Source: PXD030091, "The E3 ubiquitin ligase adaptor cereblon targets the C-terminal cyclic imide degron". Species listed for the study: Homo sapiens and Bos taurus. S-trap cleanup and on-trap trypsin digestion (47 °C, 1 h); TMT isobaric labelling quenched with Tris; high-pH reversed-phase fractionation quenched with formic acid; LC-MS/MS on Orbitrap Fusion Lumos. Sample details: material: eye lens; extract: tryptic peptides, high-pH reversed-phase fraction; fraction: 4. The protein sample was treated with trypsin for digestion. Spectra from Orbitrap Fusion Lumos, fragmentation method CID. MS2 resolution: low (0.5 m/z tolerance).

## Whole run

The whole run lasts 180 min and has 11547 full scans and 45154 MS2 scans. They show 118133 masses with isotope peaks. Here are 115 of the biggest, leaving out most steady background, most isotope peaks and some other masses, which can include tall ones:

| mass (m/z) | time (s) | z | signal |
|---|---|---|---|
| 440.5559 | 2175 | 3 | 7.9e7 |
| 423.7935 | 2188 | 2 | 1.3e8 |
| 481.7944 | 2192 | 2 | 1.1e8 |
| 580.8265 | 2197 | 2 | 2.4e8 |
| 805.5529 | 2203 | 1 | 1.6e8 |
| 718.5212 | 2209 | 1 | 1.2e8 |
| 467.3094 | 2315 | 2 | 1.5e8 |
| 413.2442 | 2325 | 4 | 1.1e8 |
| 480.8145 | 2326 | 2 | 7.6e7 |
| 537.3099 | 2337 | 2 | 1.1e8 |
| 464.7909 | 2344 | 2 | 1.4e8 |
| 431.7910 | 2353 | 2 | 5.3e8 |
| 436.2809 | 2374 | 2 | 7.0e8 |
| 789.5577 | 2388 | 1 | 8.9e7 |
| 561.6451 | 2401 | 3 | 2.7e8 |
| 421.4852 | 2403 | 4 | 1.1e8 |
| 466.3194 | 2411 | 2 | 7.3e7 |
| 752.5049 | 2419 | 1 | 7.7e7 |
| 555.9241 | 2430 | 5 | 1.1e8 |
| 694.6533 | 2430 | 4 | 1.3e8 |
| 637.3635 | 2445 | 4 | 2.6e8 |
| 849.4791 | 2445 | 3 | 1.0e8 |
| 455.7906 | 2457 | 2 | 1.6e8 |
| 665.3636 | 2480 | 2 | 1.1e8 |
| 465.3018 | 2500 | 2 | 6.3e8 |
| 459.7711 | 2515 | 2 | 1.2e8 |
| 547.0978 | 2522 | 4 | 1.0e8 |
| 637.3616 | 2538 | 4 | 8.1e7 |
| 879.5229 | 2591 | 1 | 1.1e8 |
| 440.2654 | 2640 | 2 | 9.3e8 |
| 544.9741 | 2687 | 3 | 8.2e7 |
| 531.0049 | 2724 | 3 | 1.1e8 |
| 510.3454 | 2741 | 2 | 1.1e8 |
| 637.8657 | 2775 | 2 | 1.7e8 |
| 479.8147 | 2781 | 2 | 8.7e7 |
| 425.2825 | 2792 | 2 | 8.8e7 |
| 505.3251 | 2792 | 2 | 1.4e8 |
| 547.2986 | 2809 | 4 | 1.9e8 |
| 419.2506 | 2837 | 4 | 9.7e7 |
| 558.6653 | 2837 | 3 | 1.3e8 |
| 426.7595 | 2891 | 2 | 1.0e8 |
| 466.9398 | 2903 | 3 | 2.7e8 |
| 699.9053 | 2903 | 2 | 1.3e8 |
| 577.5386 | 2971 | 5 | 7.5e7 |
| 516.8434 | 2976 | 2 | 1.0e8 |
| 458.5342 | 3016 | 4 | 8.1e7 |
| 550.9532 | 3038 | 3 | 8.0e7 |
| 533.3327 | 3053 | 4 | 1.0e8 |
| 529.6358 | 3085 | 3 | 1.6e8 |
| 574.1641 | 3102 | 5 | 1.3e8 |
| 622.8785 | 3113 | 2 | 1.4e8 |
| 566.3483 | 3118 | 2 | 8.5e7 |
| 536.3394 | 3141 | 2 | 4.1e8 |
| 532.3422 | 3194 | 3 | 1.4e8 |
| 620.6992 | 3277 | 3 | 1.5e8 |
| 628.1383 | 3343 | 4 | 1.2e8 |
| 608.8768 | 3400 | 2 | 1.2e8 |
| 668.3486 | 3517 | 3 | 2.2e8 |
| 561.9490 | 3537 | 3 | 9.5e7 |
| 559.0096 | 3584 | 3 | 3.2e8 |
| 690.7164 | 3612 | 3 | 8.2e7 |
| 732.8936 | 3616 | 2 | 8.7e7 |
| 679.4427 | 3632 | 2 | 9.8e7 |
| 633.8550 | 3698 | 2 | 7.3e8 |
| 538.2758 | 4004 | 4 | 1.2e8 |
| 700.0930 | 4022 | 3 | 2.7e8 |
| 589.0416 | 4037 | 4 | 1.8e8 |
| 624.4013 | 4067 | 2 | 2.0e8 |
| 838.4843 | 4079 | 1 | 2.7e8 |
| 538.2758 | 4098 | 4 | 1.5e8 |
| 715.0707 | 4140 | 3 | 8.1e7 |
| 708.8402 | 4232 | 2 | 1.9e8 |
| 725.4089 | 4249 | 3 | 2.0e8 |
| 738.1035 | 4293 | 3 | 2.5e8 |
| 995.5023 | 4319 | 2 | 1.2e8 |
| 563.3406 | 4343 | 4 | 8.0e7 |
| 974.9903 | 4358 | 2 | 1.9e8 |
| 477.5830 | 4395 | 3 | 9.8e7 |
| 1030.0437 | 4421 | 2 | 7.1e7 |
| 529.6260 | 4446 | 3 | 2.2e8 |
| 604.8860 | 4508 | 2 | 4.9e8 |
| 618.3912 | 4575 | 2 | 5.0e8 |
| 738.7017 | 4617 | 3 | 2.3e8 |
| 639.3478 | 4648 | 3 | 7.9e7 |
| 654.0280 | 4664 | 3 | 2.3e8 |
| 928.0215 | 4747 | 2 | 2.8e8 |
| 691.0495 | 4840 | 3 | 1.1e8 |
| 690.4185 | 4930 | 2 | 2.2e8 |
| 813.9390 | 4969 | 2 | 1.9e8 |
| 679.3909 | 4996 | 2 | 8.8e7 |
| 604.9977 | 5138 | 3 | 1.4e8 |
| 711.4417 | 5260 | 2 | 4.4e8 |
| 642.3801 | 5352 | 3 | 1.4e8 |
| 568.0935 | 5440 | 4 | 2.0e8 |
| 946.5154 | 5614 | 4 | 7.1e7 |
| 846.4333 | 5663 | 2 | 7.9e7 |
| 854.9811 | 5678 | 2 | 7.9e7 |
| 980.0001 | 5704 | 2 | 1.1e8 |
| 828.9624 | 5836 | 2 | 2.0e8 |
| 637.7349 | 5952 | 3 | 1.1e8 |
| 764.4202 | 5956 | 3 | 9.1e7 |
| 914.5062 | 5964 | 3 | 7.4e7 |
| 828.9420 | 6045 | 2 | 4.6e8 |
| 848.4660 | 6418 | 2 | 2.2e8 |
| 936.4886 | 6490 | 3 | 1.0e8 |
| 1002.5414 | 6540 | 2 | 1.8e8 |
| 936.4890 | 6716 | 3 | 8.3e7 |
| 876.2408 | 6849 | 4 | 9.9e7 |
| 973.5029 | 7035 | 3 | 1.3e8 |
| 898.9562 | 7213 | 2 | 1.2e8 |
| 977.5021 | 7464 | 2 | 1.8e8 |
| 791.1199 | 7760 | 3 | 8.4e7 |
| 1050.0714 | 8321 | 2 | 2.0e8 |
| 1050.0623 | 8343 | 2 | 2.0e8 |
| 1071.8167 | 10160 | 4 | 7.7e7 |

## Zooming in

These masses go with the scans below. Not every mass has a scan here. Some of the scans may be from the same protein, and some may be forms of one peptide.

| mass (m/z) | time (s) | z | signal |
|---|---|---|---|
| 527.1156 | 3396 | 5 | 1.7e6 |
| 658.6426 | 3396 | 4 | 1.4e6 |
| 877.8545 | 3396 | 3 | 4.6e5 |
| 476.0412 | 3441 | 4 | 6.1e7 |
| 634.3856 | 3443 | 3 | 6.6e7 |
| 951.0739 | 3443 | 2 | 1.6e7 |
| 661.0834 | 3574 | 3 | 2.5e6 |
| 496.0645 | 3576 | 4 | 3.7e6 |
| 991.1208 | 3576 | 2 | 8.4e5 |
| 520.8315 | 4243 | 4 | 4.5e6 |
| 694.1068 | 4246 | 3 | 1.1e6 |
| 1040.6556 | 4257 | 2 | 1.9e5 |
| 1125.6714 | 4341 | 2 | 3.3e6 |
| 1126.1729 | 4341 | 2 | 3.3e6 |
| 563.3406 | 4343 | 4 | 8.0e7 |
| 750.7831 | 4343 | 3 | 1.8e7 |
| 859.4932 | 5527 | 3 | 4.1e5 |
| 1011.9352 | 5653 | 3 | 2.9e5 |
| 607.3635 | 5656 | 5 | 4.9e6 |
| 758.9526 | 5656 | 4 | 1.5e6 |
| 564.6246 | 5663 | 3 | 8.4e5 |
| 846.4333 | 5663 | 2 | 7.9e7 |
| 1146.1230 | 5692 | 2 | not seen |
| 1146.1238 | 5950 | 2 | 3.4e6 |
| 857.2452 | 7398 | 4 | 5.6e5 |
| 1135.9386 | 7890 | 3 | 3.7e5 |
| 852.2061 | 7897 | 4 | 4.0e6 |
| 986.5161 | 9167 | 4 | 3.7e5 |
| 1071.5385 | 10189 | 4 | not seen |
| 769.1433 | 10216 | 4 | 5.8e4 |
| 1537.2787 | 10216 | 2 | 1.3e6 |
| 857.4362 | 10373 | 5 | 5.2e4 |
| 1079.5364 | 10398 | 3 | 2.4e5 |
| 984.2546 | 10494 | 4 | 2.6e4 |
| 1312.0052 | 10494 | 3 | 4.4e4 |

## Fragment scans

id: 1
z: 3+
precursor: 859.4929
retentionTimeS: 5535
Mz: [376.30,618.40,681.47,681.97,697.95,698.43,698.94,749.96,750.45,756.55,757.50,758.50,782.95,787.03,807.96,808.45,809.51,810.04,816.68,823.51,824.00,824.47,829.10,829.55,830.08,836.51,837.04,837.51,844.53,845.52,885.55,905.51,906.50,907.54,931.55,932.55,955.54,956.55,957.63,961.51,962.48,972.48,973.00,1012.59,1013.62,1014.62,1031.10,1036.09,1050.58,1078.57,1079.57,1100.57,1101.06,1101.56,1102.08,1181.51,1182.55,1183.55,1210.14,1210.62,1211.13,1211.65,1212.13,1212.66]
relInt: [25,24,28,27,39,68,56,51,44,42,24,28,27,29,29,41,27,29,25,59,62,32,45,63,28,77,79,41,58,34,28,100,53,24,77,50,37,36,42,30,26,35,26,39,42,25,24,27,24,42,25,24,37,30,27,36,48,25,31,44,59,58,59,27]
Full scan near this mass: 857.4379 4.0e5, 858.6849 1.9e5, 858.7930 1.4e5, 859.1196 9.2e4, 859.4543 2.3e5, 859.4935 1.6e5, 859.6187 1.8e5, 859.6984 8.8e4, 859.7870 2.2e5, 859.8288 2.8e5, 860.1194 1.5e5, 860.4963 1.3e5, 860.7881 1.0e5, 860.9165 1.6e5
Peak assignments: b6 905.51, y6 931.55, y10^2+ 836.51, b10^2+ 823.51, y5 844.53, b6 M+1 906.50, b9^2+ 749.96, y6 M+1 932.55, y7 1078.57, y5 M+1 845.52, b15^2+ 1101.56, y9^2+ 787.03, b8^2+ 681.47, y7 M+1 1079.57, y1 376.30, y15^2+ 1100.57, y3 618.40
Putative peptide: (+229.16)-FSVNLDVK(+229.16)HFSPEELK(+229.16)
Posterior probability: 0.99
Source protein: Alpha-crystallin B chain (CRYAB, P02510)

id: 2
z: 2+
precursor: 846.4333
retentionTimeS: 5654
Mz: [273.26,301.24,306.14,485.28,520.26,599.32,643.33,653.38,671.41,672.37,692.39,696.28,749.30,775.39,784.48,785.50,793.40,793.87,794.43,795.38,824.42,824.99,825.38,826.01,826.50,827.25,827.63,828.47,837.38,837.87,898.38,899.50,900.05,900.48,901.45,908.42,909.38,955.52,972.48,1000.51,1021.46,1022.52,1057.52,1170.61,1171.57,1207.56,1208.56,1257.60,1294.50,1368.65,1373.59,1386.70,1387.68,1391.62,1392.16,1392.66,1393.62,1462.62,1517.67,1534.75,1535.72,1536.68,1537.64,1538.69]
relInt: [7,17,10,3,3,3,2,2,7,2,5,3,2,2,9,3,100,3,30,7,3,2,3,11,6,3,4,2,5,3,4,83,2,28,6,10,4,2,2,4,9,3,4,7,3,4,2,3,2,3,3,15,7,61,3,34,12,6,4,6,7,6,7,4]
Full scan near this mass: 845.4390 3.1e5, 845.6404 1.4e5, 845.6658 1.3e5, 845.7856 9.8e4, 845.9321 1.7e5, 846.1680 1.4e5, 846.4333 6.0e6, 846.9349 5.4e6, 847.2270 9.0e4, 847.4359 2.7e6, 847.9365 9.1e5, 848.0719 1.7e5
Peak assignments: y7 793.40, b6 899.50, y12 1391.62, b1 301.24, b11 1386.70, y8 908.42, y2 306.14, b5 784.48, y9 1021.46, a1 273.26, b11 M+1 1387.68, b4 671.41, b9 1170.61, y6 692.39, y8 M+1 909.38, b12 1517.67, y10 1207.56, b7 1000.51, b8 1057.52, y12-18 1373.59, b9 M+1 1171.57, b3 485.28, b11-18 1368.65, b5 M+1 785.50, b10 1257.60, y9 M+1 1022.52, y10 M+1 1208.56, y7-18 775.39, a4 643.33, b4 M+1 672.37, b4-18 653.38
Putative peptide: (+229.16)-APSWIDTGLSEMR
Posterior probability: 0.99
Source protein: Alpha-crystallin B chain (CRYAB, P02510)

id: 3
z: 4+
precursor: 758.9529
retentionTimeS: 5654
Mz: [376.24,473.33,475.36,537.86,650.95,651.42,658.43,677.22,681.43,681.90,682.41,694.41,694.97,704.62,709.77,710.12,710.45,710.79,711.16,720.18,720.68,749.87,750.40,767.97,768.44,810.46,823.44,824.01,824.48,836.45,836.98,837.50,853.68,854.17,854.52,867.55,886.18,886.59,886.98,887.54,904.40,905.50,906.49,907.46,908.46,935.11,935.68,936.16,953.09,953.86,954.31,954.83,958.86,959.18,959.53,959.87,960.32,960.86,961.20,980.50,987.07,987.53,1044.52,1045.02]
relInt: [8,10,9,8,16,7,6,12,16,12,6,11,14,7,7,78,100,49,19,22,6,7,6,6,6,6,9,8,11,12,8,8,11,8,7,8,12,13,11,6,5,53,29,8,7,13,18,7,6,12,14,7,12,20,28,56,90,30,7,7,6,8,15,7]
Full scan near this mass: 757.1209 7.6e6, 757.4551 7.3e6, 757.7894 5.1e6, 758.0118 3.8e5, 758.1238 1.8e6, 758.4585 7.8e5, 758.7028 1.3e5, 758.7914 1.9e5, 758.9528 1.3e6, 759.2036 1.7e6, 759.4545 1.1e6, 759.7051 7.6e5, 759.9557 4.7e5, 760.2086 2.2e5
Against scan 1, this peptide measures about 456.33 Da heavier. The peaks in common include scan 1's b6, b8^2+, b9^2+, b10^2+ and y1.
Peak assignments: y12^3+ 710.45, b6 905.50, b6 M+1 906.49, b8^2+ 681.43, y7^2+ 650.95, b14^2+ 1044.52, y17^3+ or b17^3+ 886.59, b4 or y11^3+ 677.22, y10^2+ 836.45, y15^3+ 824.48, b16^3+ 853.68, y8^2+ 694.41, y4^2+ 473.33, y2 475.36, b10^2+ 823.44, y1 376.24, b7-17 987.53, y5^2+ 537.86, b9^2+ 749.87, y9^2+ 767.97
Putative peptide: (+229.16)-FSVNLDVK(+229.16)HFSPEELK(+229.16)VK(+229.16)
Posterior probability: 0.99
Source protein: Alpha-crystallin B chain (CRYAB, P02510)

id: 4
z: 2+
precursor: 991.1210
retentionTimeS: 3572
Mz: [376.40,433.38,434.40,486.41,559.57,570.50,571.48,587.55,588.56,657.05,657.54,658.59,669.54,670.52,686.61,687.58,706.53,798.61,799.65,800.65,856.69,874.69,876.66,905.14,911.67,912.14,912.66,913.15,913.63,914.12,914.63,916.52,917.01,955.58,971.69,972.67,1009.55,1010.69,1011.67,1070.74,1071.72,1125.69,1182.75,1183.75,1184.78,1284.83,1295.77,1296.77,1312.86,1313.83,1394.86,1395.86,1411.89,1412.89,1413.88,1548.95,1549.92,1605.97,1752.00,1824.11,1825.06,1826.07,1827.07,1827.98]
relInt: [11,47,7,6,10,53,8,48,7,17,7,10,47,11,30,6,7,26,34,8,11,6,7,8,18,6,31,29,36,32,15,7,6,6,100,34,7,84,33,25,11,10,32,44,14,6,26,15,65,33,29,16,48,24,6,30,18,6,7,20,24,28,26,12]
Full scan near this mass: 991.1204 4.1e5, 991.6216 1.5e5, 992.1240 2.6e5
Peak assignments: b5 971.69, y7 1010.69, b8 1312.86, y3 570.50, b1 587.55, b9 1411.89, y4 or b2-17 669.54, y2 433.38, b7 1183.75, b5 M+1 972.67, b3 799.65, y7 M+1 1011.67, b8 M+1 1313.83, y9 1182.75, b10 1548.95, b2 686.61, y11 1394.86, y10 1295.77, y5 798.61, b6 1070.74, b9 M+1 1412.89, b10 M+1 1549.92, y6 911.67, b8^2+ 657.05, y11 M+1 1395.86, y10 M+1 1296.77, b7 M+1 1184.78, y1 376.40, b4 856.69, b6 M+1 1071.72, y8 1125.69, a2 658.59, a1 559.57, y3 M+1 571.48, b3 M+1 800.65, b1 M+1 588.56, y2 M+1 434.40, b9^2+ 706.53, a8 1284.83, b11 1605.97, b2 M+1 687.58
Putative peptide: (+229.16)-K(+229.16)VLGDVIEVHGK(+229.16)
Posterior probability: 0.99
Source protein: Alpha-crystallin B chain (CRYAB, P02510)

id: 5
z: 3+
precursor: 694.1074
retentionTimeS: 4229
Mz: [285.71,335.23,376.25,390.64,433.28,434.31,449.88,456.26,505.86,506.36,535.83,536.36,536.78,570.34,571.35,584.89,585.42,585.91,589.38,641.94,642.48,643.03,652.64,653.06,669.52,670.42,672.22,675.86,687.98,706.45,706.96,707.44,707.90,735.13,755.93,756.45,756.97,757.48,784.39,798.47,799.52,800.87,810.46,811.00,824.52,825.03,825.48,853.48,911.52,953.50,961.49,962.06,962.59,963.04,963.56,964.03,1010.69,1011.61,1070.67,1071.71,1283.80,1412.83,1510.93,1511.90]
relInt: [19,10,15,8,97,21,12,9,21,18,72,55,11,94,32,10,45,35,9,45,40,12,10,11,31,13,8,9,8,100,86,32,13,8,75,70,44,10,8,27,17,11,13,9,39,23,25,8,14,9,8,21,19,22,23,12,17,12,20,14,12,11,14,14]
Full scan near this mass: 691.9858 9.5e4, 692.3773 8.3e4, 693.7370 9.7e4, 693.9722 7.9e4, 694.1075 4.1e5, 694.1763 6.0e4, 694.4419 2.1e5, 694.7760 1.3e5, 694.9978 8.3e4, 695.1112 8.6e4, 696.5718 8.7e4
Compared with scan 4, this peptide measures about 99.07 Da heavier. Shared peaks include scan 4's y1, y2, y3, y5, y6 and y7. Shifted by that mass, divided by the ion's charge: that scan's b5 to 1070.67 (b6 here), b8^2+ to 706.45 (b9^2+ here), b9 to 1510.93 (b10 here), b9^2+ to 755.93 (b10^2+ here).
Peak assignments: b9^2+ 706.45, y2 433.28, y3 570.34, b10^2+ 755.93, b6^2+ 535.83, b8^2+ 641.94, b7^2+ 585.42, b11^2+ 824.52, y3 M+1 571.35, y4 669.52, y5 798.47, y2 M+1 434.31, y7^2+ 505.86, b6 1070.67, y3^2+ 285.71, y5 M+1 799.52, y7 1010.69, y1 376.25, y6 911.52, b10 M+1 1511.90, b10 1510.93, b6 M+1 1071.71, y4 M+1 670.42, y7 M+1 1011.61, b4^2+ 449.88, y6^2+ 456.26, b12^2+ 853.48
Putative peptide: (+229.16)-VK(+229.16)VLGDVIEVHGK(+229.16)
Posterior probability: 0.99
Source protein: Alpha-crystallin B chain (CRYAB, P02510)

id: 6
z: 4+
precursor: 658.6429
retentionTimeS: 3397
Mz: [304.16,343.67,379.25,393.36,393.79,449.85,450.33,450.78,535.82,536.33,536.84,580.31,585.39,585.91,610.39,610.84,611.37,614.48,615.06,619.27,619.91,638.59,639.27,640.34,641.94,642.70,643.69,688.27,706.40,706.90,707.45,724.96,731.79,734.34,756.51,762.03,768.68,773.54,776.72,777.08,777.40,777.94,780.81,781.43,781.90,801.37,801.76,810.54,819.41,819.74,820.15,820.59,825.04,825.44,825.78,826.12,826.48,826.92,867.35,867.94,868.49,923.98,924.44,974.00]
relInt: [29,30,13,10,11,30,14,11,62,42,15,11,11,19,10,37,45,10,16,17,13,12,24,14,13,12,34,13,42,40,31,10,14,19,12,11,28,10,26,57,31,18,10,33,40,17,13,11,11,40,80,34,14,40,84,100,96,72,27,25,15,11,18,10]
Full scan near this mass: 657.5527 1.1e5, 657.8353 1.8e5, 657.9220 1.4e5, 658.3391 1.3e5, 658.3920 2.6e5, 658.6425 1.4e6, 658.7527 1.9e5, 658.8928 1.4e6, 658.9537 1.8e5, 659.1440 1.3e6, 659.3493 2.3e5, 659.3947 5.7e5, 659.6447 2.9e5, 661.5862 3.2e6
Compared with scan 5, this peptide measures about 551.24 Da heavier. The peaks in common include that scan's b4^2+, b6^2+, b7^2+, b8^2+ and b9^2+. Moved by the same mass, divided by the ion's charge: that scan's y6^2+ to 731.79 (y10^2+ here), y7^2+ to 781.90 (y11^2+ here).
Peak assignments: b16^3+ 820.15, b6^2+ 535.82, b15^3+ 777.08, b9^2+ 706.40, y11^2+ 781.90, y8^2+ 610.84, b4^2+ 449.85, y2 304.16, y16^3+ or b3-17 768.68, y13^2+ 867.35, y10^2+ 731.79, b8^2+ 641.94, b7^2+ 585.39, y14^2+ 923.98, b3^2+ 393.36
Putative peptide: (+229.16)-VK(+229.16)VLGDVIEVHGK(+229.16)HEER
Posterior probability: 0.99
Source protein: Alpha-crystallin B chain (CRYAB, P02510)

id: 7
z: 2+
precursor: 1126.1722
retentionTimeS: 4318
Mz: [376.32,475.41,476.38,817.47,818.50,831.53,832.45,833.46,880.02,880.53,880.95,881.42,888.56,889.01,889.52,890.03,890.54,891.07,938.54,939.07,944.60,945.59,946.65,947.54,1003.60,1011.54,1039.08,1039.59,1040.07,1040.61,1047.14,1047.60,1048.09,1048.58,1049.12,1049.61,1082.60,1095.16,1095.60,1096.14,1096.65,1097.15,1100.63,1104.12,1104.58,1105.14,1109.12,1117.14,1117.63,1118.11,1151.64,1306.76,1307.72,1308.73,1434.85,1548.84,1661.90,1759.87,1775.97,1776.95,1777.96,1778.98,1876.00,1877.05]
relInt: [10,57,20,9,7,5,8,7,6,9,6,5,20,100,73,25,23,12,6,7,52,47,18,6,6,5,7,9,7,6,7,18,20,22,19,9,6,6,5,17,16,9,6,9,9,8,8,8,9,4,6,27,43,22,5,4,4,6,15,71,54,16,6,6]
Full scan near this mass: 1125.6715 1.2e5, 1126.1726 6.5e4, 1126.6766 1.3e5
Peak assignments: b11^2+ 889.01, b11 1776.95, y2 475.41, b11 M+1 1777.96, b4 944.60, y9 1307.72, a7 1306.76, y9 M+1 1308.73, y2 M+1 476.38, y1 376.32, precursor-18^2+ 1117.14, y5 818.50, y8 1151.64, b5-18 1082.60, b12^2+ 938.54, b12 1876.00, b11-17 1759.87, b12 M+1 1877.05, b5 1100.63, b10^2+ 831.53, b10 1661.90, b9 1548.84
Putative peptide: (+229.16)-LEK(+229.16)DRFSVN(+0.98)LDVK(+229.16)
Posterior probability: 0.90
Source protein: Alpha-crystallin B chain (CRYAB, P02510)

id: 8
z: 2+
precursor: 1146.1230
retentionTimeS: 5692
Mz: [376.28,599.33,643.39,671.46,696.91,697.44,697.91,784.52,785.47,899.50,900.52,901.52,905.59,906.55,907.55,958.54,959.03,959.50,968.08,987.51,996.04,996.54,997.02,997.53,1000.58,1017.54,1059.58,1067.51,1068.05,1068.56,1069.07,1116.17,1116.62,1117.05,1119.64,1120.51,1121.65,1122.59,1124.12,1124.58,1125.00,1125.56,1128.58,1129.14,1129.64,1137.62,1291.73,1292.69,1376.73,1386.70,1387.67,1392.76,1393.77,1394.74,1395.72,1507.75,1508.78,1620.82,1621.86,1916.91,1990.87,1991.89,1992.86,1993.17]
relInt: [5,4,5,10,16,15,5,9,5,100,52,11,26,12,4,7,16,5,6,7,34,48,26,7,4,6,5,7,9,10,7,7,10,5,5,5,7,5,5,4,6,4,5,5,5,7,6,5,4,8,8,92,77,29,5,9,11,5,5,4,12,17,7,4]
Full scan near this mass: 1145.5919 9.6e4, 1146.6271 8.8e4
Relative to scan 2, this peptide measures about 599.38 Da heavier. Recurring here: that scan's b4, b5, b6, b7 and b11. Shifted by that mass: scan 2's y2 to 905.59 (y5 here), y6 to 1291.73 (y9 here), y7 to 1392.76 (y10 here), y8 to 1507.75 (y11 here), y9 to 1620.82 (y12 here).
Peak assignments: b6 899.50, y10 1392.76, y10 M+1 1393.77, b6 M+1 900.52, y15^2+ 996.04, y5 905.59, y15 M+1 1991.89, y10^2+ 696.91, y5 M+1 906.55, y15 1990.87, b4 671.46, b5 784.52, y11 1507.75, b11 M+1 1387.67, b11 1386.70, b15^2+ 958.54, y7 1121.65, y6-17 1017.54, y9 1291.73, y1 376.28, y12 M+1 1621.86, y7 M+1 1122.59, a4 643.39, y9 M+1 1292.69, b5 M+1 785.47, y12 1620.82, b7 1000.58
Putative peptide: (+229.16)-APSWIDTGLSEMRLEK(+229.16)
Posterior probability: 0.99
Source protein: Alpha-crystallin B chain (CRYAB, P02510)

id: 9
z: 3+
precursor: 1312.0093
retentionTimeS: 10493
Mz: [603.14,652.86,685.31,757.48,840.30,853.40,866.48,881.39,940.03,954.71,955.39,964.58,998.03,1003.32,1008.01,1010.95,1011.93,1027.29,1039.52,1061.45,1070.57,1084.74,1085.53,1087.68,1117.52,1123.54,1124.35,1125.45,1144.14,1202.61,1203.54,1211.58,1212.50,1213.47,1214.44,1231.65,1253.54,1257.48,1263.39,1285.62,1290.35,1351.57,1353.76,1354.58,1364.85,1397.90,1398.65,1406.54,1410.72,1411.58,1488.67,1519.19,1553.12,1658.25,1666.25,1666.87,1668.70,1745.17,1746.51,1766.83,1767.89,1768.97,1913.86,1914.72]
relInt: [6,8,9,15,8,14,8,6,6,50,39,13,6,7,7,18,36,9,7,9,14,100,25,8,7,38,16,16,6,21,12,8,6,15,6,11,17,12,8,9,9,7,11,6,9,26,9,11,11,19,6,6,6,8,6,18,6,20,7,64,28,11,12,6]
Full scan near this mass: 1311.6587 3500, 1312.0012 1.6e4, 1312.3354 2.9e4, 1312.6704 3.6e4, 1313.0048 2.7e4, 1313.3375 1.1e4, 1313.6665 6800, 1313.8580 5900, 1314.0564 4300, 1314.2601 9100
Peak assignments: b16^2+ 1084.74, y16 1766.83, b14^2+ 954.71, y9 1123.54, y16 M+1 1767.89, b15^2+ 1010.95, b20-18^2+ 1253.54, y9 M+1 1124.35, b8 1213.47, b12^2+ 853.40, y17 1913.86, b22-18^2+ 1353.76, b23^2+ 1406.54, y12 1410.72, b6 1027.29, y5 603.14, b8 M+1 1214.44, y17 M+1 1914.72, b27^2+ 1666.25
Putative peptide: (+229.16)-LFDQFFGEHLLESDLFPASTSLSPFYLRPPSF
Posterior probability: 0.90
Source protein: Alpha-crystallin B chain (CRYAB, P02510)

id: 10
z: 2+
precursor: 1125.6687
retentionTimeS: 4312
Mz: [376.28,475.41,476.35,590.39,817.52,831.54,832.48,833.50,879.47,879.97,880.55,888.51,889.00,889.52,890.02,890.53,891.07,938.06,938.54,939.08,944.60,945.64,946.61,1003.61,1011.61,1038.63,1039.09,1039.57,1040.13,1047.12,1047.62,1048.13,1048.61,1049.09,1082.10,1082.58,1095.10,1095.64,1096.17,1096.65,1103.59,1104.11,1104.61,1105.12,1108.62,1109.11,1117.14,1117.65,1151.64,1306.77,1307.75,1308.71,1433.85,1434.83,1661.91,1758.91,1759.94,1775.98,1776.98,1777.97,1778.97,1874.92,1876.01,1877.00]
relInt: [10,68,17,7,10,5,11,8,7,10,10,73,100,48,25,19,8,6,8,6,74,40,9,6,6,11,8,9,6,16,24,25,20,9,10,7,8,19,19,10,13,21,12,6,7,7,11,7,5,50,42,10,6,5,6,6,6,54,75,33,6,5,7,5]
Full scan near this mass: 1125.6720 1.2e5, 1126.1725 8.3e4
Against scan 7, the neutral mass is about 1.01 Da lighter. Shared peaks include scan 7's b4, b11^2+, b12^2+, y1 and y2.
Peak assignments: b11^2+ 889.00, b4 944.60, y2 475.41, b11 1775.98, y9 1306.77, y9 M+1 1307.75, b4 M+1 945.64, y2 M+1 476.35, y1 376.28, y5 817.52, b5-18 1082.58, y3 590.39, b12 M+1 1876.01, b11-17 1758.91, b11-17 M+1 1759.94, b12^2+ 938.06, y7 1003.61, b8 1433.85, b12 1874.92, b8 M+1 1434.83
Putative peptide: (+229.16)-LEK(+229.16)DRFSVNLDVK(+229.16)
Posterior probability: 0.99
Source protein: Alpha-crystallin B chain (CRYAB, P02510)

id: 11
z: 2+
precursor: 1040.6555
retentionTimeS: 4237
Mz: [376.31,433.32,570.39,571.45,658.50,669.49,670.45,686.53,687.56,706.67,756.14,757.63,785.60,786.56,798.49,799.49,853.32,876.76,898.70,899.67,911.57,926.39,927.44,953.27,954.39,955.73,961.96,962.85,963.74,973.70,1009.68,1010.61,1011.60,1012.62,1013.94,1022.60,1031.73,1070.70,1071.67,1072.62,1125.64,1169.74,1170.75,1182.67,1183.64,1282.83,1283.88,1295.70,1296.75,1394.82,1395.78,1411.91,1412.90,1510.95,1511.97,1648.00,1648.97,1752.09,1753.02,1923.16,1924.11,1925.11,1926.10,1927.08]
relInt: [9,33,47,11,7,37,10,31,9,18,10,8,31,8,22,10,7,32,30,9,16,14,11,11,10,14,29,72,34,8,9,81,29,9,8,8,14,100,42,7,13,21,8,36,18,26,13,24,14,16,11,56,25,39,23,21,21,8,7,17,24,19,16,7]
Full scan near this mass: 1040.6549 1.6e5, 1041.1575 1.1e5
The same neutral mass as scan 5, at another charge and at about the same time. Shared peaks include that scan's b12^2+, y1, y2, y3, y4, y5, y6 and y7.
Peak assignments: b6 1070.70, y7 1010.61, b9 1411.91, y3 570.39, b6 M+1 1071.67, b10 1510.95, y4 669.49, y9 1182.67, y2 433.32, y12^2+ 876.76, b2 686.53, b3 785.60, b4 898.70, y7 M+1 1011.60, b8 1282.83, b9 M+1 1412.90, y10 1295.70, b10 M+1 1511.97, y5 798.49, b11 1648.00, b11 M+1 1648.97, b7 1169.74, y9 M+1 1183.64, b9^2+ 706.67, y11 1394.82, y6 911.57, precursor-18^2+ 1031.73, y10 M+1 1296.75, b5 955.73, y8 1125.64, b8 M+1 1283.88, y3 M+1 571.45, y11 M+1 1395.78, y5 M+1 799.49, b10^2+ 756.14, y4 M+1 670.45, b4 M+1 899.67, y1 376.31, b2 M+1 687.56, b3 M+1 786.56, b7 M+1 1170.75, a3 757.63, y12 1752.09, b12^2+ 853.32, y12 M+1 1753.02, a2 658.50
Putative peptide: (+229.16)-VK(+229.16)VLGDVIEVHGK(+229.16)
Posterior probability: 0.99
Source protein: Alpha-crystallin B chain (CRYAB, P02510)

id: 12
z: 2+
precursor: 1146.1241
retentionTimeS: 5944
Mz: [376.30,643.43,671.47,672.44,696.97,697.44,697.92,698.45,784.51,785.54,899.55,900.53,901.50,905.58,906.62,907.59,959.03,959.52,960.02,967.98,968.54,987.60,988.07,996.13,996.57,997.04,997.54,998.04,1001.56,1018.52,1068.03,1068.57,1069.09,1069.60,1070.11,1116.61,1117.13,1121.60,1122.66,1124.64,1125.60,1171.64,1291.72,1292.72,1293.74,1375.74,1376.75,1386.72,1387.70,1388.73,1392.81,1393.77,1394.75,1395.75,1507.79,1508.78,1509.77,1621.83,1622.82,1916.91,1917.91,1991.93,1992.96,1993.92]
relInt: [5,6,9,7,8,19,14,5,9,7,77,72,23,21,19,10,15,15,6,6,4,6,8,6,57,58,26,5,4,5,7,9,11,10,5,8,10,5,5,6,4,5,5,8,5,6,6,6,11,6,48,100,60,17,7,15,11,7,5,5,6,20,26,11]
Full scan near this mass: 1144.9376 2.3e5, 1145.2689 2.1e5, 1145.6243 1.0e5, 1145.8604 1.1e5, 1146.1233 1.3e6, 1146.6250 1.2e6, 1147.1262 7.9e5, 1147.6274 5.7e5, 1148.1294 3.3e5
Same precursor as scan 8, but 4 min later. The peaks in common include scan 8's y1, y5, y7, y9, y10, y10^2+, y11 and y15^2+.
Peak assignments: b6 899.55, y10 1392.81, y5 905.58, b4 671.47, b5 784.51, y10^2+ 696.97, y11 1507.79, y10-17 1375.74, y15^2+ 996.13, a4 643.43, b11 1386.72, y10-17 M+1 1376.75, y9 1291.72, y1 376.30, y7 1121.60
Putative peptide: (+229.16)-APSWIDTGLSEMRLEK(+229.16)
Posterior probability: 0.99
Source protein: Alpha-crystallin B chain (CRYAB, P02510)

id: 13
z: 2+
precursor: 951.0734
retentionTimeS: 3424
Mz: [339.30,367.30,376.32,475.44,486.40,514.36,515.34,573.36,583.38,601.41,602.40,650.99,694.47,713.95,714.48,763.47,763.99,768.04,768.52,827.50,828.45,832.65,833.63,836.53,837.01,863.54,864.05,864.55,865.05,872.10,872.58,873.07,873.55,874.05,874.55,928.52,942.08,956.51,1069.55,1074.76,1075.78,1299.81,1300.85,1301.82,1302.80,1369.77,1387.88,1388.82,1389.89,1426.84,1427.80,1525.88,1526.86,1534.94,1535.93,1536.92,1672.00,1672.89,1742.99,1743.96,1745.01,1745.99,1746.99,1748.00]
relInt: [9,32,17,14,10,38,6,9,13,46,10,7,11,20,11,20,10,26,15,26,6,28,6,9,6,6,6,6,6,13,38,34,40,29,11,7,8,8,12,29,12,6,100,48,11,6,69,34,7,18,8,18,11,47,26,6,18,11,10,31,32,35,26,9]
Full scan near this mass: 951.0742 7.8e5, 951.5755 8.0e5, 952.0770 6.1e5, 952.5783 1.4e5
Relative to scan 3, this peptide measures about 1131.65 Da lighter. Shared peaks include that scan's y1, y2, y7^2+, y8^2+ and y9^2+.
Peak assignments: y7 1300.85, y8 1387.88, y7 M+1 1301.82, y9 1534.94, b3 601.41, b2 514.36, y8 M+1 1388.82, b1 367.30, y5 1074.76, y3 832.65, y9^2+ 768.04, y9 M+1 1535.93, b5 827.50, b9^2+ 763.47, b8^2+ 713.95, b8 1426.84, b9 1525.88, y1 376.32, y2 475.44, b3-18 583.38, y5 M+1 1075.78, b7 1069.55, b9 M+1 1526.86, y8^2+ 694.47, a2 486.40, b3 M+1 602.40, a1 339.30, a3 573.36, b6 956.51, b8 M+1 1427.80, precursor-18^2+ 942.08, y7^2+ 650.99, a6 928.52, b5 M+1 828.45, y8-18 1369.77, y3 M+1 833.63, b2 M+1 515.34
Putative peptide: (+229.16)-HFSPEELK(+229.16)VK(+229.16)
Posterior probability: 0.99
Source protein: Alpha-crystallin B chain (CRYAB, P02510)

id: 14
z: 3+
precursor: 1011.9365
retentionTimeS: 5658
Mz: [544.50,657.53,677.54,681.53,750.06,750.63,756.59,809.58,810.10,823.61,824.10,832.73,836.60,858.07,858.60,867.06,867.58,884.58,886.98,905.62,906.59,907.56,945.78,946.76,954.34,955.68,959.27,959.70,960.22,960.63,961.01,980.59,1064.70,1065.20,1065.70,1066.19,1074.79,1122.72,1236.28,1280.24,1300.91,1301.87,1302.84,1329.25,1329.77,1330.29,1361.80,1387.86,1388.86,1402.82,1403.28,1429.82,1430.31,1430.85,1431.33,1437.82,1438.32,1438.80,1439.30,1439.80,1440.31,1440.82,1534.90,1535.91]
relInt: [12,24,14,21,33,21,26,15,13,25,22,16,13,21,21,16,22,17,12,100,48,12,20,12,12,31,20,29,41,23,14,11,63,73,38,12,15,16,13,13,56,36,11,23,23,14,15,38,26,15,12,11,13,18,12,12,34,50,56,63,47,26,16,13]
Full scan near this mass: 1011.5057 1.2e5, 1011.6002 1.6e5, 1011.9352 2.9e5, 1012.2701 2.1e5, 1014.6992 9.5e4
Peak assignments: b6 905.62, y12^2+ 1064.70, y7 1300.91, b6 M+1 906.59, y8 1387.86, y7 M+1 1301.87, b9^2+ 750.06, y8 M+1 1388.86, b10^2+ 823.61, b17^2+ or y17^2+ 1329.25, b11-18^2+ 858.07, b8^2+ 681.53, y4 945.78, b11^2+ 867.06, y9 1534.90, y3 832.73, y5 1074.79, b8 1361.80, b4 677.54, y9 M+1 1535.91, y10^2+ 836.60, y4 M+1 946.76
Putative peptide: (+229.16)-FSVNLDVK(+229.16)HFSPEELK(+229.16)VK(+229.16) at M+1
Posterior probability: 0.80
Alternatives: (+229.16)-FSVN(+0.98)LDVK(+229.16)HFSPEELK(+229.16)VK(+229.16) (confidence 0.20)
Deamidation and a 13C precursor both add about 1 Da.
Source protein: Alpha-crystallin B chain (CRYAB, P02510)

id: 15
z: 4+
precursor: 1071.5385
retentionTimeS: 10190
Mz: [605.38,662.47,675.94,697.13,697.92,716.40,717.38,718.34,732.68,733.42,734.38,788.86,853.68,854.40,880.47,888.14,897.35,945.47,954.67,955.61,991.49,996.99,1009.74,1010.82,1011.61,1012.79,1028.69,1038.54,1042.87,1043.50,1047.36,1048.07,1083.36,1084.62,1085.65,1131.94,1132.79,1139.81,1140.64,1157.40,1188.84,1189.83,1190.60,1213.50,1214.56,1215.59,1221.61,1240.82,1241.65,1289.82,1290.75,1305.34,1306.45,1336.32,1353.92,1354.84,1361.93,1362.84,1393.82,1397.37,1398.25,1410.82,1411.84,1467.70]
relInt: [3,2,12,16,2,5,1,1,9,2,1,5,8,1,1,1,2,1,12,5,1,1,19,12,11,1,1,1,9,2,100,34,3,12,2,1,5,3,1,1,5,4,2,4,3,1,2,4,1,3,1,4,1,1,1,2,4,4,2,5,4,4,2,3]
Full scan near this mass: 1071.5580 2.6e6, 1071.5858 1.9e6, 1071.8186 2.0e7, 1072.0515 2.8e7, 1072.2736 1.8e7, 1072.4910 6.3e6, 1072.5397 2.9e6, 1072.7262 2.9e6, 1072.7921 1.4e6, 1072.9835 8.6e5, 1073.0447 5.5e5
Peak assignments: precursor-98^4+ 1047.36, y18-98^2+ or y17^2+ 1009.74, y11^2+ 697.13, b7 or b16^2+ 1084.62, b14^2+ 954.67, b9^2+ 675.94, b10^2+ 732.68, b23-98^2+ 1397.37, b11^2+ 788.86, y20^2+ 1188.84, y24^2+ 1410.82, b22^2+ 1362.84, b8 1213.50, y24-98^2+ 1361.93, y22-98^2+ 1240.82, y23-98^2+ 1305.34, y20-98^2+ 1139.81, y22^2+ 1289.82, y19-98^2+ 1083.36, b3 605.38, b8 M+1 1214.56, b4 733.42, b4 M+1 734.38
Putative peptide: (+229.16)-LFDQFFGEHLLESDLFPASTSLS(+79.97)PFYLRPPSFLR
Posterior probability: 0.75
Alternatives: (+229.16)-LFDQFFGEHLLESDLFPASTSLSPFY(+79.97)LRPPSFLR (confidence 0.10); (+229.16)-LFDQFFGEHLLESDLFPAS(+79.97)TSLSPFYLRPPSFLR (confidence 0.05); (+229.16)-LFDQFFGEHLLESDLFPASTS(+79.97)LSPFYLRPPSFLR (confidence 0.05)
The peaks do not settle the modification site.
Source protein: Alpha-crystallin B chain (CRYAB, P02510)

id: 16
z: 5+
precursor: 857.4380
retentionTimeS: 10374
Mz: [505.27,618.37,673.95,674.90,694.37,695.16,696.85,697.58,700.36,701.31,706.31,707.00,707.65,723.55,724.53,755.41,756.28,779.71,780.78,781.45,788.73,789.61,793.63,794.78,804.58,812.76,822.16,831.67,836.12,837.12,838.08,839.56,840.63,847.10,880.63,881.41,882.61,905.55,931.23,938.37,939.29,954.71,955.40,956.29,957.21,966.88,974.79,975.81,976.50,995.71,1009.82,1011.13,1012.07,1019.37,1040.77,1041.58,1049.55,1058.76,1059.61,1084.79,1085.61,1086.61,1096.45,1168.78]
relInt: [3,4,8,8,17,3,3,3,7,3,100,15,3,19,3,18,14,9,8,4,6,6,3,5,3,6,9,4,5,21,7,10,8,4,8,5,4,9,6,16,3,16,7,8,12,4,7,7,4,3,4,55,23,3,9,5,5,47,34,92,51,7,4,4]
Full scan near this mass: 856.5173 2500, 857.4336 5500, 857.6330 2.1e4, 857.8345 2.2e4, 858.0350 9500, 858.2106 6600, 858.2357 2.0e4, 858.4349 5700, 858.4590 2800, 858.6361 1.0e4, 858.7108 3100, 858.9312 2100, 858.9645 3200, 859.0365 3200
Peak assignments: y18^3+ 706.31, b16^2+ or b7 1084.79, b15^2+ 1011.13, y18^2+ 1058.76, y13^2+ 837.12, y19^3+ 755.41, b14^2+ 954.71, y14^2+ or b5 880.63, b18^2+ 1168.78
Putative peptide: (+229.16)-LFDQFFGEHLLESDLFPASTSLS(+79.97)PFYLRPPSFLR
Posterior probability: 0.25
Alternatives: (+229.16)-LFDQFFGEHLLESDLFPASTSLSPFY(+79.97)LRPPSFLR (confidence 0.20)
The peaks do not settle the modification site.
Source protein: Alpha-crystallin B chain (CRYAB, P02510), if the peptide is right

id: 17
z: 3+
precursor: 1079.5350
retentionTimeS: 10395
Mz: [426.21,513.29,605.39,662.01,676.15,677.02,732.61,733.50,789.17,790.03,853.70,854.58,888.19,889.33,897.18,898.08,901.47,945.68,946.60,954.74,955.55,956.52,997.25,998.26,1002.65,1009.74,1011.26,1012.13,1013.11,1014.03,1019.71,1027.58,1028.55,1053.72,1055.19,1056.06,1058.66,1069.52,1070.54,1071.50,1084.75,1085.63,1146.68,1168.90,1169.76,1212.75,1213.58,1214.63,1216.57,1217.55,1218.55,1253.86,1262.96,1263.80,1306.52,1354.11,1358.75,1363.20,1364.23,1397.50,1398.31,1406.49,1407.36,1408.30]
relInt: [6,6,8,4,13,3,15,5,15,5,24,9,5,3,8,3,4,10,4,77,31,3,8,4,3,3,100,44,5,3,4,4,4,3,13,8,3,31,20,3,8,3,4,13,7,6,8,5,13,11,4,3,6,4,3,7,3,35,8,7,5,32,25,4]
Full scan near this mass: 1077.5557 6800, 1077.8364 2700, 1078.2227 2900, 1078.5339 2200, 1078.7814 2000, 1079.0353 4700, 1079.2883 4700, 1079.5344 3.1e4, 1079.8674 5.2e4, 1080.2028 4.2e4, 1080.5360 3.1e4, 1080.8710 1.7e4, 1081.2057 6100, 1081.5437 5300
Compared with scan 9, the neutral mass is about 697.42 Da lighter. Shared peaks include scan 9's b6, b8, b12^2+, b14^2+, b15^2+ and b23^2+. Moved by the same mass: scan 9's y9 to 426.21 (y3 here), y16 to 1069.52 (y10 here), y17 to 1216.57 (y11 here).
Peak assignments: b15^2+ 1011.26, b14^2+ 954.74, b23^2+ 1406.49, y10 1069.52, b12^2+ 853.70, y10 M+1 1070.54, b10^2+ 732.61, b11^2+ 789.17, y11 1216.57, b9^2+ 676.15, b18^2+ 1168.90, y11 M+1 1217.55, b14-18^2+ 945.68, b16^2+ or b7 1084.75, b8 1213.58, b13^2+ 897.18, b3 605.39, y3 426.21, y4 513.29, b8 M+1 1214.63, y8 901.47, b6 1027.58
Putative peptide: (+229.16)-LFDQFFGEHLLESDLFPASTSLSPFY
Posterior probability: 0.99
Source protein: Alpha-crystallin B chain (CRYAB, P02510)

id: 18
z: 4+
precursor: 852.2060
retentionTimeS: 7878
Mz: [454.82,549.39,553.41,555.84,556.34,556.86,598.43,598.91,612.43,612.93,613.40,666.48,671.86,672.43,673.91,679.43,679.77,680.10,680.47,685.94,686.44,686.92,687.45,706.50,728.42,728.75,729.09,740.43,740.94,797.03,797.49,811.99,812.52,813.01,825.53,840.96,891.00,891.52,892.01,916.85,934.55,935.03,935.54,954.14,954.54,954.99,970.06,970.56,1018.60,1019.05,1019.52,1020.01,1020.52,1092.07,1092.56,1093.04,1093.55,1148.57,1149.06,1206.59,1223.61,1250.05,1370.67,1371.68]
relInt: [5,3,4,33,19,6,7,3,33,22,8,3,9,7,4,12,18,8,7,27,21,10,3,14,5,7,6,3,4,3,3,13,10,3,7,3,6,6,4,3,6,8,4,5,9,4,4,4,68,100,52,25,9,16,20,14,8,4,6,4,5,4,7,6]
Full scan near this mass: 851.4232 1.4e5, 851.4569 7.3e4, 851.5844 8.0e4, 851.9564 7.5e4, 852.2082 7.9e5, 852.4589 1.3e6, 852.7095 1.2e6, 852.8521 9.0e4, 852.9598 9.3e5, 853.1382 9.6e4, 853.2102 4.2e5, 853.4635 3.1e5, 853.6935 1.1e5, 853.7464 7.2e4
Peak assignments: y18^2+ 1018.60, b8^2+ 555.84, b9^2+ 612.43, b10^2+ 685.94, y18^3+ 679.77, y19^2+ 1092.07, y16^2+ 934.55, y15^2+ 891.00, b9 1223.61, y17^2+ 970.06, b3 553.41, b4 666.48
Putative peptide: (+229.16)-GEHLLESDLFPASTSLSPFYLRPPSFLR
Posterior probability: 0.99
Source protein: Alpha-crystallin B chain (CRYAB, P02510)

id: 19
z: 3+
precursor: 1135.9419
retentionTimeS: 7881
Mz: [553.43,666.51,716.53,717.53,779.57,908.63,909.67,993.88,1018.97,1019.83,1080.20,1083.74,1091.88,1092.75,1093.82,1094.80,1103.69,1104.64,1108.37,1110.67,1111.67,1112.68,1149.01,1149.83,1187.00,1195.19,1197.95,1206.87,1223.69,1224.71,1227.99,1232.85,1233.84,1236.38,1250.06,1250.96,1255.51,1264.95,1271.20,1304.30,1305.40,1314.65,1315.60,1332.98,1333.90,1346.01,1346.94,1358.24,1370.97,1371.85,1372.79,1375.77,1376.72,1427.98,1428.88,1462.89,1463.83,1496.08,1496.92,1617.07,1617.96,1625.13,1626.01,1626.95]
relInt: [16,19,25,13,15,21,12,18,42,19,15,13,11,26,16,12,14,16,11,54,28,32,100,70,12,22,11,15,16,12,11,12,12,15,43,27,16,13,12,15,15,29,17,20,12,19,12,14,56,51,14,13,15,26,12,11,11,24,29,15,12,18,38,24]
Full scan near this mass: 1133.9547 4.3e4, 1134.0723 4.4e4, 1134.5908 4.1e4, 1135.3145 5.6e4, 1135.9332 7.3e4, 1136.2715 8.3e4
The same neutral mass as scan 18, in a different charge state and at about the same time. Recurring here: that scan's b3, b4, b9 and y18^2+.
Peak assignments: y20^2+ 1149.01, y24^2+ 1370.97, b8 1110.67, y22^2+ 1250.06, y18^2+ 1018.97, b13 1626.01, b8 M+1 1111.67, y6 716.53, b13 M+1 1626.95, y26^2+ 1496.08, b6 908.63, b22^2+ 1346.01, b4 666.51, b3 553.43, b9 1223.69, b5 779.57, y6 M+1 717.53, b9 M+1 1224.71, b6 M+1 909.67, y12-17 1462.89, y12-17 M+1 1463.83
Putative peptide: (+229.16)-GEHLLESDLFPASTSLSPFYLRPPSFLR
Posterior probability: 0.85
Source protein: Alpha-crystallin B chain (CRYAB, P02510)

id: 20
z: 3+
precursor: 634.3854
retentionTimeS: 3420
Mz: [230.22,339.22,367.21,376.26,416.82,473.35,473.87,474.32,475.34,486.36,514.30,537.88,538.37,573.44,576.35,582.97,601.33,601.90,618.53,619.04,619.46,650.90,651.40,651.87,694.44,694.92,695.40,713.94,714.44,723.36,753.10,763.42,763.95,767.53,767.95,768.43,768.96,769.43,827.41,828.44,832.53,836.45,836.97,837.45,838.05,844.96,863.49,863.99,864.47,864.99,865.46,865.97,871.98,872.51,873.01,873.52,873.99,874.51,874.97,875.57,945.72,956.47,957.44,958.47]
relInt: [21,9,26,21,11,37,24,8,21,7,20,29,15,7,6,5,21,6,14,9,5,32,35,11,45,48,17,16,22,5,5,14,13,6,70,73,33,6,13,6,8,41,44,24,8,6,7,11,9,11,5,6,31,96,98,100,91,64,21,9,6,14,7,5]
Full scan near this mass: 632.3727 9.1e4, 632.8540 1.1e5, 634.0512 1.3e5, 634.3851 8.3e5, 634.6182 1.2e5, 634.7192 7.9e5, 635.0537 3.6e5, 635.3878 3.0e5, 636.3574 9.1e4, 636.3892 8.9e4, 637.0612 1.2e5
Same neutral mass as scan 13, in a different charge state and at about the same time. Shared peaks include that scan's b8^2+, b9^2+, y1, y2, y3, y7^2+, y8^2+ and y9^2+.
Peak assignments: y9^2+ 768.43, y8^2+ 694.92, y4^2+ 473.35, y7^2+ 651.40, y5^2+ 537.88, b1 367.21, y1 376.26, y2 475.34, b3 601.33, b2 514.30, b8^2+ 713.94, b9^2+ 763.42, b6 956.47, b5 827.41, y3^2+ 416.82, a1 339.22, y3 832.53, a2 486.36, b6 M+1 957.44, a3 573.44, b5 M+1 828.44, y4 945.72
Putative peptide: (+229.16)-HFSPEELK(+229.16)VK(+229.16)
Posterior probability: 0.99
Source protein: Alpha-crystallin B chain (CRYAB, P02510)

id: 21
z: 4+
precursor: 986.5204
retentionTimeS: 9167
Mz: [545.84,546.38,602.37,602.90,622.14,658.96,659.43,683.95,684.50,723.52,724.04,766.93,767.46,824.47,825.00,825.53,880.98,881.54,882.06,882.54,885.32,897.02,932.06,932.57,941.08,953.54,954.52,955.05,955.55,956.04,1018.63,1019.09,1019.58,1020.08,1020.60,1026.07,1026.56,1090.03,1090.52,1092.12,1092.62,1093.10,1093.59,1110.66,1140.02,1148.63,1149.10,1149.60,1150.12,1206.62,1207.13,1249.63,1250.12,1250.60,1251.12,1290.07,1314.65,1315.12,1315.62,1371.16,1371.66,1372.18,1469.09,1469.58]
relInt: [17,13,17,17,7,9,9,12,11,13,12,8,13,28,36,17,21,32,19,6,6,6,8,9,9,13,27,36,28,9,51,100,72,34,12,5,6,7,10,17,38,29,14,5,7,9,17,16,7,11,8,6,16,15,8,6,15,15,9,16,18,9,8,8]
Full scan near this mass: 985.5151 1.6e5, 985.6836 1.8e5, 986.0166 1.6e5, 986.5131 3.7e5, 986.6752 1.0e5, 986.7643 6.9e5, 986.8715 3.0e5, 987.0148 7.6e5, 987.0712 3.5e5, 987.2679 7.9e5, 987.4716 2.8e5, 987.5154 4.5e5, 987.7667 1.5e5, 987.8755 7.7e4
Against scan 19, the neutral mass is about 537.25 Da heavier. Recurring here: that scan's y18^2+, y20^2+, y22^2+ and y24^2+. Moved by the same mass: that scan's b3 to 1090.52 (b7 here).
Peak assignments: y18^2+ 1018.63, b5 or b12^2+ 824.47, b14^2+ 954.52, b13^2+ 880.98, b7^2+ 545.84, y19^2+ 1092.12, y20^2+ 1149.10, y22^2+ 1250.12, y24^2+ 1371.16, y23^2+ 1314.65, b6 953.54, b4 767.46, b10^2+ 723.52, y21^2+ 1206.62, b7 1090.52, y9 1148.63, b9^2+ 658.96, b11^2+ 766.93
Putative peptide: (+229.16)-DQFFGEHLLESDLFPASTSLSPFYLRPPSFLR
Posterior probability: 0.90
Source protein: Alpha-crystallin B chain (CRYAB, P02510)

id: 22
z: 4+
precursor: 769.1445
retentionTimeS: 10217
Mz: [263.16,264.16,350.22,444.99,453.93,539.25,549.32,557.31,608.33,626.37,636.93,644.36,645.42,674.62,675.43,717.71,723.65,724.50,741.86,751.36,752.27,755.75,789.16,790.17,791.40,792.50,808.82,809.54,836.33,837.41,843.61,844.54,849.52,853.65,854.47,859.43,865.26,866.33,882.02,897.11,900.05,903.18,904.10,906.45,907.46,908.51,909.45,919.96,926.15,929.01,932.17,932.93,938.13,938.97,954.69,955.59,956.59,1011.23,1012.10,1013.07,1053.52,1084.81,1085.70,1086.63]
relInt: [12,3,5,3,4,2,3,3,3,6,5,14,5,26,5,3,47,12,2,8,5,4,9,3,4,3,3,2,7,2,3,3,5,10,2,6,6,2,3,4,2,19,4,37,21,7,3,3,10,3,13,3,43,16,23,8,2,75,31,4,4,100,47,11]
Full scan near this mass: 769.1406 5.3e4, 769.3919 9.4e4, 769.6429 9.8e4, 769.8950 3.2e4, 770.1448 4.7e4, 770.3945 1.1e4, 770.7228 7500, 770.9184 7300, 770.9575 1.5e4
Relative to scan 17, this peptide measures about 163.03 Da lighter. Recurring here: that scan's b11^2+, b12^2+, b13^2+, b14^2+ and b15^2+. Moved by the same mass: that scan's y3 to 263.16 (y2 here), y4 to 350.22 (y3 here), y10 to 906.45 (y9 here), y11 to 1053.52 (y10 here).
Peak assignments: b16^2+ 1084.81, b15^2+ 1011.23, y9 906.45, b14^2+ 954.69, y9 M+1 907.46, y2 263.16, b12^2+ 853.65, b11^2+ 789.16, y3 350.22, b13^2+ 897.11, y10 1053.52, y8-18 791.40, y8-18 M+1 792.50, y8 809.54
Putative peptide: (+229.16)-LFDQFFGEHLLESDLFPASTSLSPF
Posterior probability: 0.90
Source protein: Alpha-crystallin B chain (CRYAB, P02510)

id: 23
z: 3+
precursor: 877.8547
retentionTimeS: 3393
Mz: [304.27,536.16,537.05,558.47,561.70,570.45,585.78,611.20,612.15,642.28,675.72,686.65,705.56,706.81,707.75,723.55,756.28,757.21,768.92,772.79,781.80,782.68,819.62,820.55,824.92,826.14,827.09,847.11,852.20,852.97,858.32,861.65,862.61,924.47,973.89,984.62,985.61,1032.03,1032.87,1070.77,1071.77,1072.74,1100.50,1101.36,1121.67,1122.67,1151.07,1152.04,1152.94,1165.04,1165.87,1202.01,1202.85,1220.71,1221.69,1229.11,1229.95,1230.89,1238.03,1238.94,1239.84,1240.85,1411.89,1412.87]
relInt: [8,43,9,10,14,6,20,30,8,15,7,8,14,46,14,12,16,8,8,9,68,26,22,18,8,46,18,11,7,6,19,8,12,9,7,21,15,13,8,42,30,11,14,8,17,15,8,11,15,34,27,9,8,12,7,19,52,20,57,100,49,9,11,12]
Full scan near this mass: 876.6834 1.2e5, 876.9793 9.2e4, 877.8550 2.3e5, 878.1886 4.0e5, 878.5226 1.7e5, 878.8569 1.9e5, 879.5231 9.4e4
The same neutral mass as scan 6, at another charge and at about the same time. Recurring here: scan 6's b6^2+, b7^2+, b8^2+, b9^2+, y2, y8^2+, y11^2+ and y14^2+.
Peak assignments: y11^2+ 781.80, b9^2+ 706.81, b6^2+ 536.16, b6 1070.77, b15^2+ 1165.04, b6 M+1 1071.77, y8^2+ 611.20, y6 984.62, b7^2+ 585.78, b16^2+ 1229.11, y7 1121.67, b10^2+ 756.28, y7 M+1 1122.67, b8^2+ 642.28, y6 M+1 985.61, y7^2+ 561.70, b14^2+ 1100.50, b13^2+ 1032.03, b9 M+1 1412.87, y8 1220.71, b9 1411.89, y14^2+ 924.47, b2 686.65, y2 304.27, b11^2+ 824.92, y8 M+1 1221.69, y9^2+ 675.72, y15^2+ 973.89, y4 570.45
Putative peptide: (+229.16)-VK(+229.16)VLGDVIEVHGK(+229.16)HEER
Posterior probability: 0.99
Source protein: Alpha-crystallin B chain (CRYAB, P02510)

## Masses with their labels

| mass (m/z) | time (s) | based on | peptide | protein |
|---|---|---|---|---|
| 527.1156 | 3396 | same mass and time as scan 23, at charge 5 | (+229.16)-VK(+229.16)VLGDVIEVHGK(+229.16)HEER | CRYAB |
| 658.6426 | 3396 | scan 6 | (+229.16)-VK(+229.16)VLGDVIEVHGK(+229.16)HEER | CRYAB |
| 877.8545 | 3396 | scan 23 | (+229.16)-VK(+229.16)VLGDVIEVHGK(+229.16)HEER | CRYAB |
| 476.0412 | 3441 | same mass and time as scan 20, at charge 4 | (+229.16)-HFSPEELK(+229.16)VK(+229.16) | CRYAB |
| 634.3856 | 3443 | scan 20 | (+229.16)-HFSPEELK(+229.16)VK(+229.16) | CRYAB |
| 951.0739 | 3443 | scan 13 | (+229.16)-HFSPEELK(+229.16)VK(+229.16) | CRYAB |
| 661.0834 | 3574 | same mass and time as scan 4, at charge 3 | (+229.16)-K(+229.16)VLGDVIEVHGK(+229.16) | CRYAB |
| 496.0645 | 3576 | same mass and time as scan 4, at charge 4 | (+229.16)-K(+229.16)VLGDVIEVHGK(+229.16) | CRYAB |
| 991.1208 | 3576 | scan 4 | (+229.16)-K(+229.16)VLGDVIEVHGK(+229.16) | CRYAB |
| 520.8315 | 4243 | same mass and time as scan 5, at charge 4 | (+229.16)-VK(+229.16)VLGDVIEVHGK(+229.16) | CRYAB |
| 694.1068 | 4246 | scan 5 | (+229.16)-VK(+229.16)VLGDVIEVHGK(+229.16) | CRYAB |
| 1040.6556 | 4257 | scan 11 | (+229.16)-VK(+229.16)VLGDVIEVHGK(+229.16) | CRYAB |
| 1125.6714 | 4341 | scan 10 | (+229.16)-LEK(+229.16)DRFSVNLDVK(+229.16) | CRYAB |
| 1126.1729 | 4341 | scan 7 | (+229.16)-LEK(+229.16)DRFSVN(+0.98)LDVK(+229.16) | CRYAB |
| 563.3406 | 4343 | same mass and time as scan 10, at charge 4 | (+229.16)-LEK(+229.16)DRFSVNLDVK(+229.16) | CRYAB |
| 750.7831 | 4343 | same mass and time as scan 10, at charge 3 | (+229.16)-LEK(+229.16)DRFSVNLDVK(+229.16) | CRYAB |
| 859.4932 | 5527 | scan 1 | (+229.16)-FSVNLDVK(+229.16)HFSPEELK(+229.16) | CRYAB |
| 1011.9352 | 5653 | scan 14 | (+229.16)-FSVNLDVK(+229.16)HFSPEELK(+229.16)VK(+229.16) at M+1 (uncertain) | CRYAB |
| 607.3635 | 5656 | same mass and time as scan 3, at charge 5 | (+229.16)-FSVNLDVK(+229.16)HFSPEELK(+229.16)VK(+229.16) | CRYAB |
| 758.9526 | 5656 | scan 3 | (+229.16)-FSVNLDVK(+229.16)HFSPEELK(+229.16)VK(+229.16) | CRYAB |
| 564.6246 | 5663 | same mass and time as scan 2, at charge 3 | (+229.16)-APSWIDTGLSEMR | CRYAB |
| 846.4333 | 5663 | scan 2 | (+229.16)-APSWIDTGLSEMR | CRYAB |
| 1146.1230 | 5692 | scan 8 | (+229.16)-APSWIDTGLSEMRLEK(+229.16) | CRYAB |
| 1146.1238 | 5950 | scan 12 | (+229.16)-APSWIDTGLSEMRLEK(+229.16) | CRYAB |
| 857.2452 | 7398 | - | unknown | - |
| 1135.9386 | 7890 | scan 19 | (+229.16)-GEHLLESDLFPASTSLSPFYLRPPSFLR | CRYAB |
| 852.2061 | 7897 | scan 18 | (+229.16)-GEHLLESDLFPASTSLSPFYLRPPSFLR | CRYAB |
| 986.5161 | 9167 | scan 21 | (+229.16)-DQFFGEHLLESDLFPASTSLSPFYLRPPSFLR | CRYAB |
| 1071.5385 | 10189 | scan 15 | (+229.16)-LFDQFFGEHLLESDLFPASTSLS(+79.97)PFYLRPPSFLR (site uncertain) | CRYAB |
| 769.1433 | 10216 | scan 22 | (+229.16)-LFDQFFGEHLLESDLFPASTSLSPF | CRYAB |
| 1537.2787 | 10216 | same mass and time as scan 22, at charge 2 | (+229.16)-LFDQFFGEHLLESDLFPASTSLSPF | CRYAB |
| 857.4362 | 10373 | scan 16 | (+229.16)-LFDQFFGEHLLESDLFPASTSLS(+79.97)PFYLRPPSFLR (only a guess) | CRYAB, if the peptide is right |
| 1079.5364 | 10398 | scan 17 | (+229.16)-LFDQFFGEHLLESDLFPASTSLSPFY | CRYAB |
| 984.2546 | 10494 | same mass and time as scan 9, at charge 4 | (+229.16)-LFDQFFGEHLLESDLFPASTSLSPFYLRPPSF | CRYAB |
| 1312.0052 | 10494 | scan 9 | (+229.16)-LFDQFFGEHLLESDLFPASTSLSPFYLRPPSF | CRYAB |

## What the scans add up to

- Scans 1, 2, 3, 4, 5, 6, 7, 8, 9, 10, 11, 12, 13, 14, 15, 17, 18, 19, 20, 21, 22 and 23: 15 peptides of Alpha-crystallin B chain (CRYAB, P02510). These scans cover residues 23-107 of its 175 residues. Scan 16 may belong here too.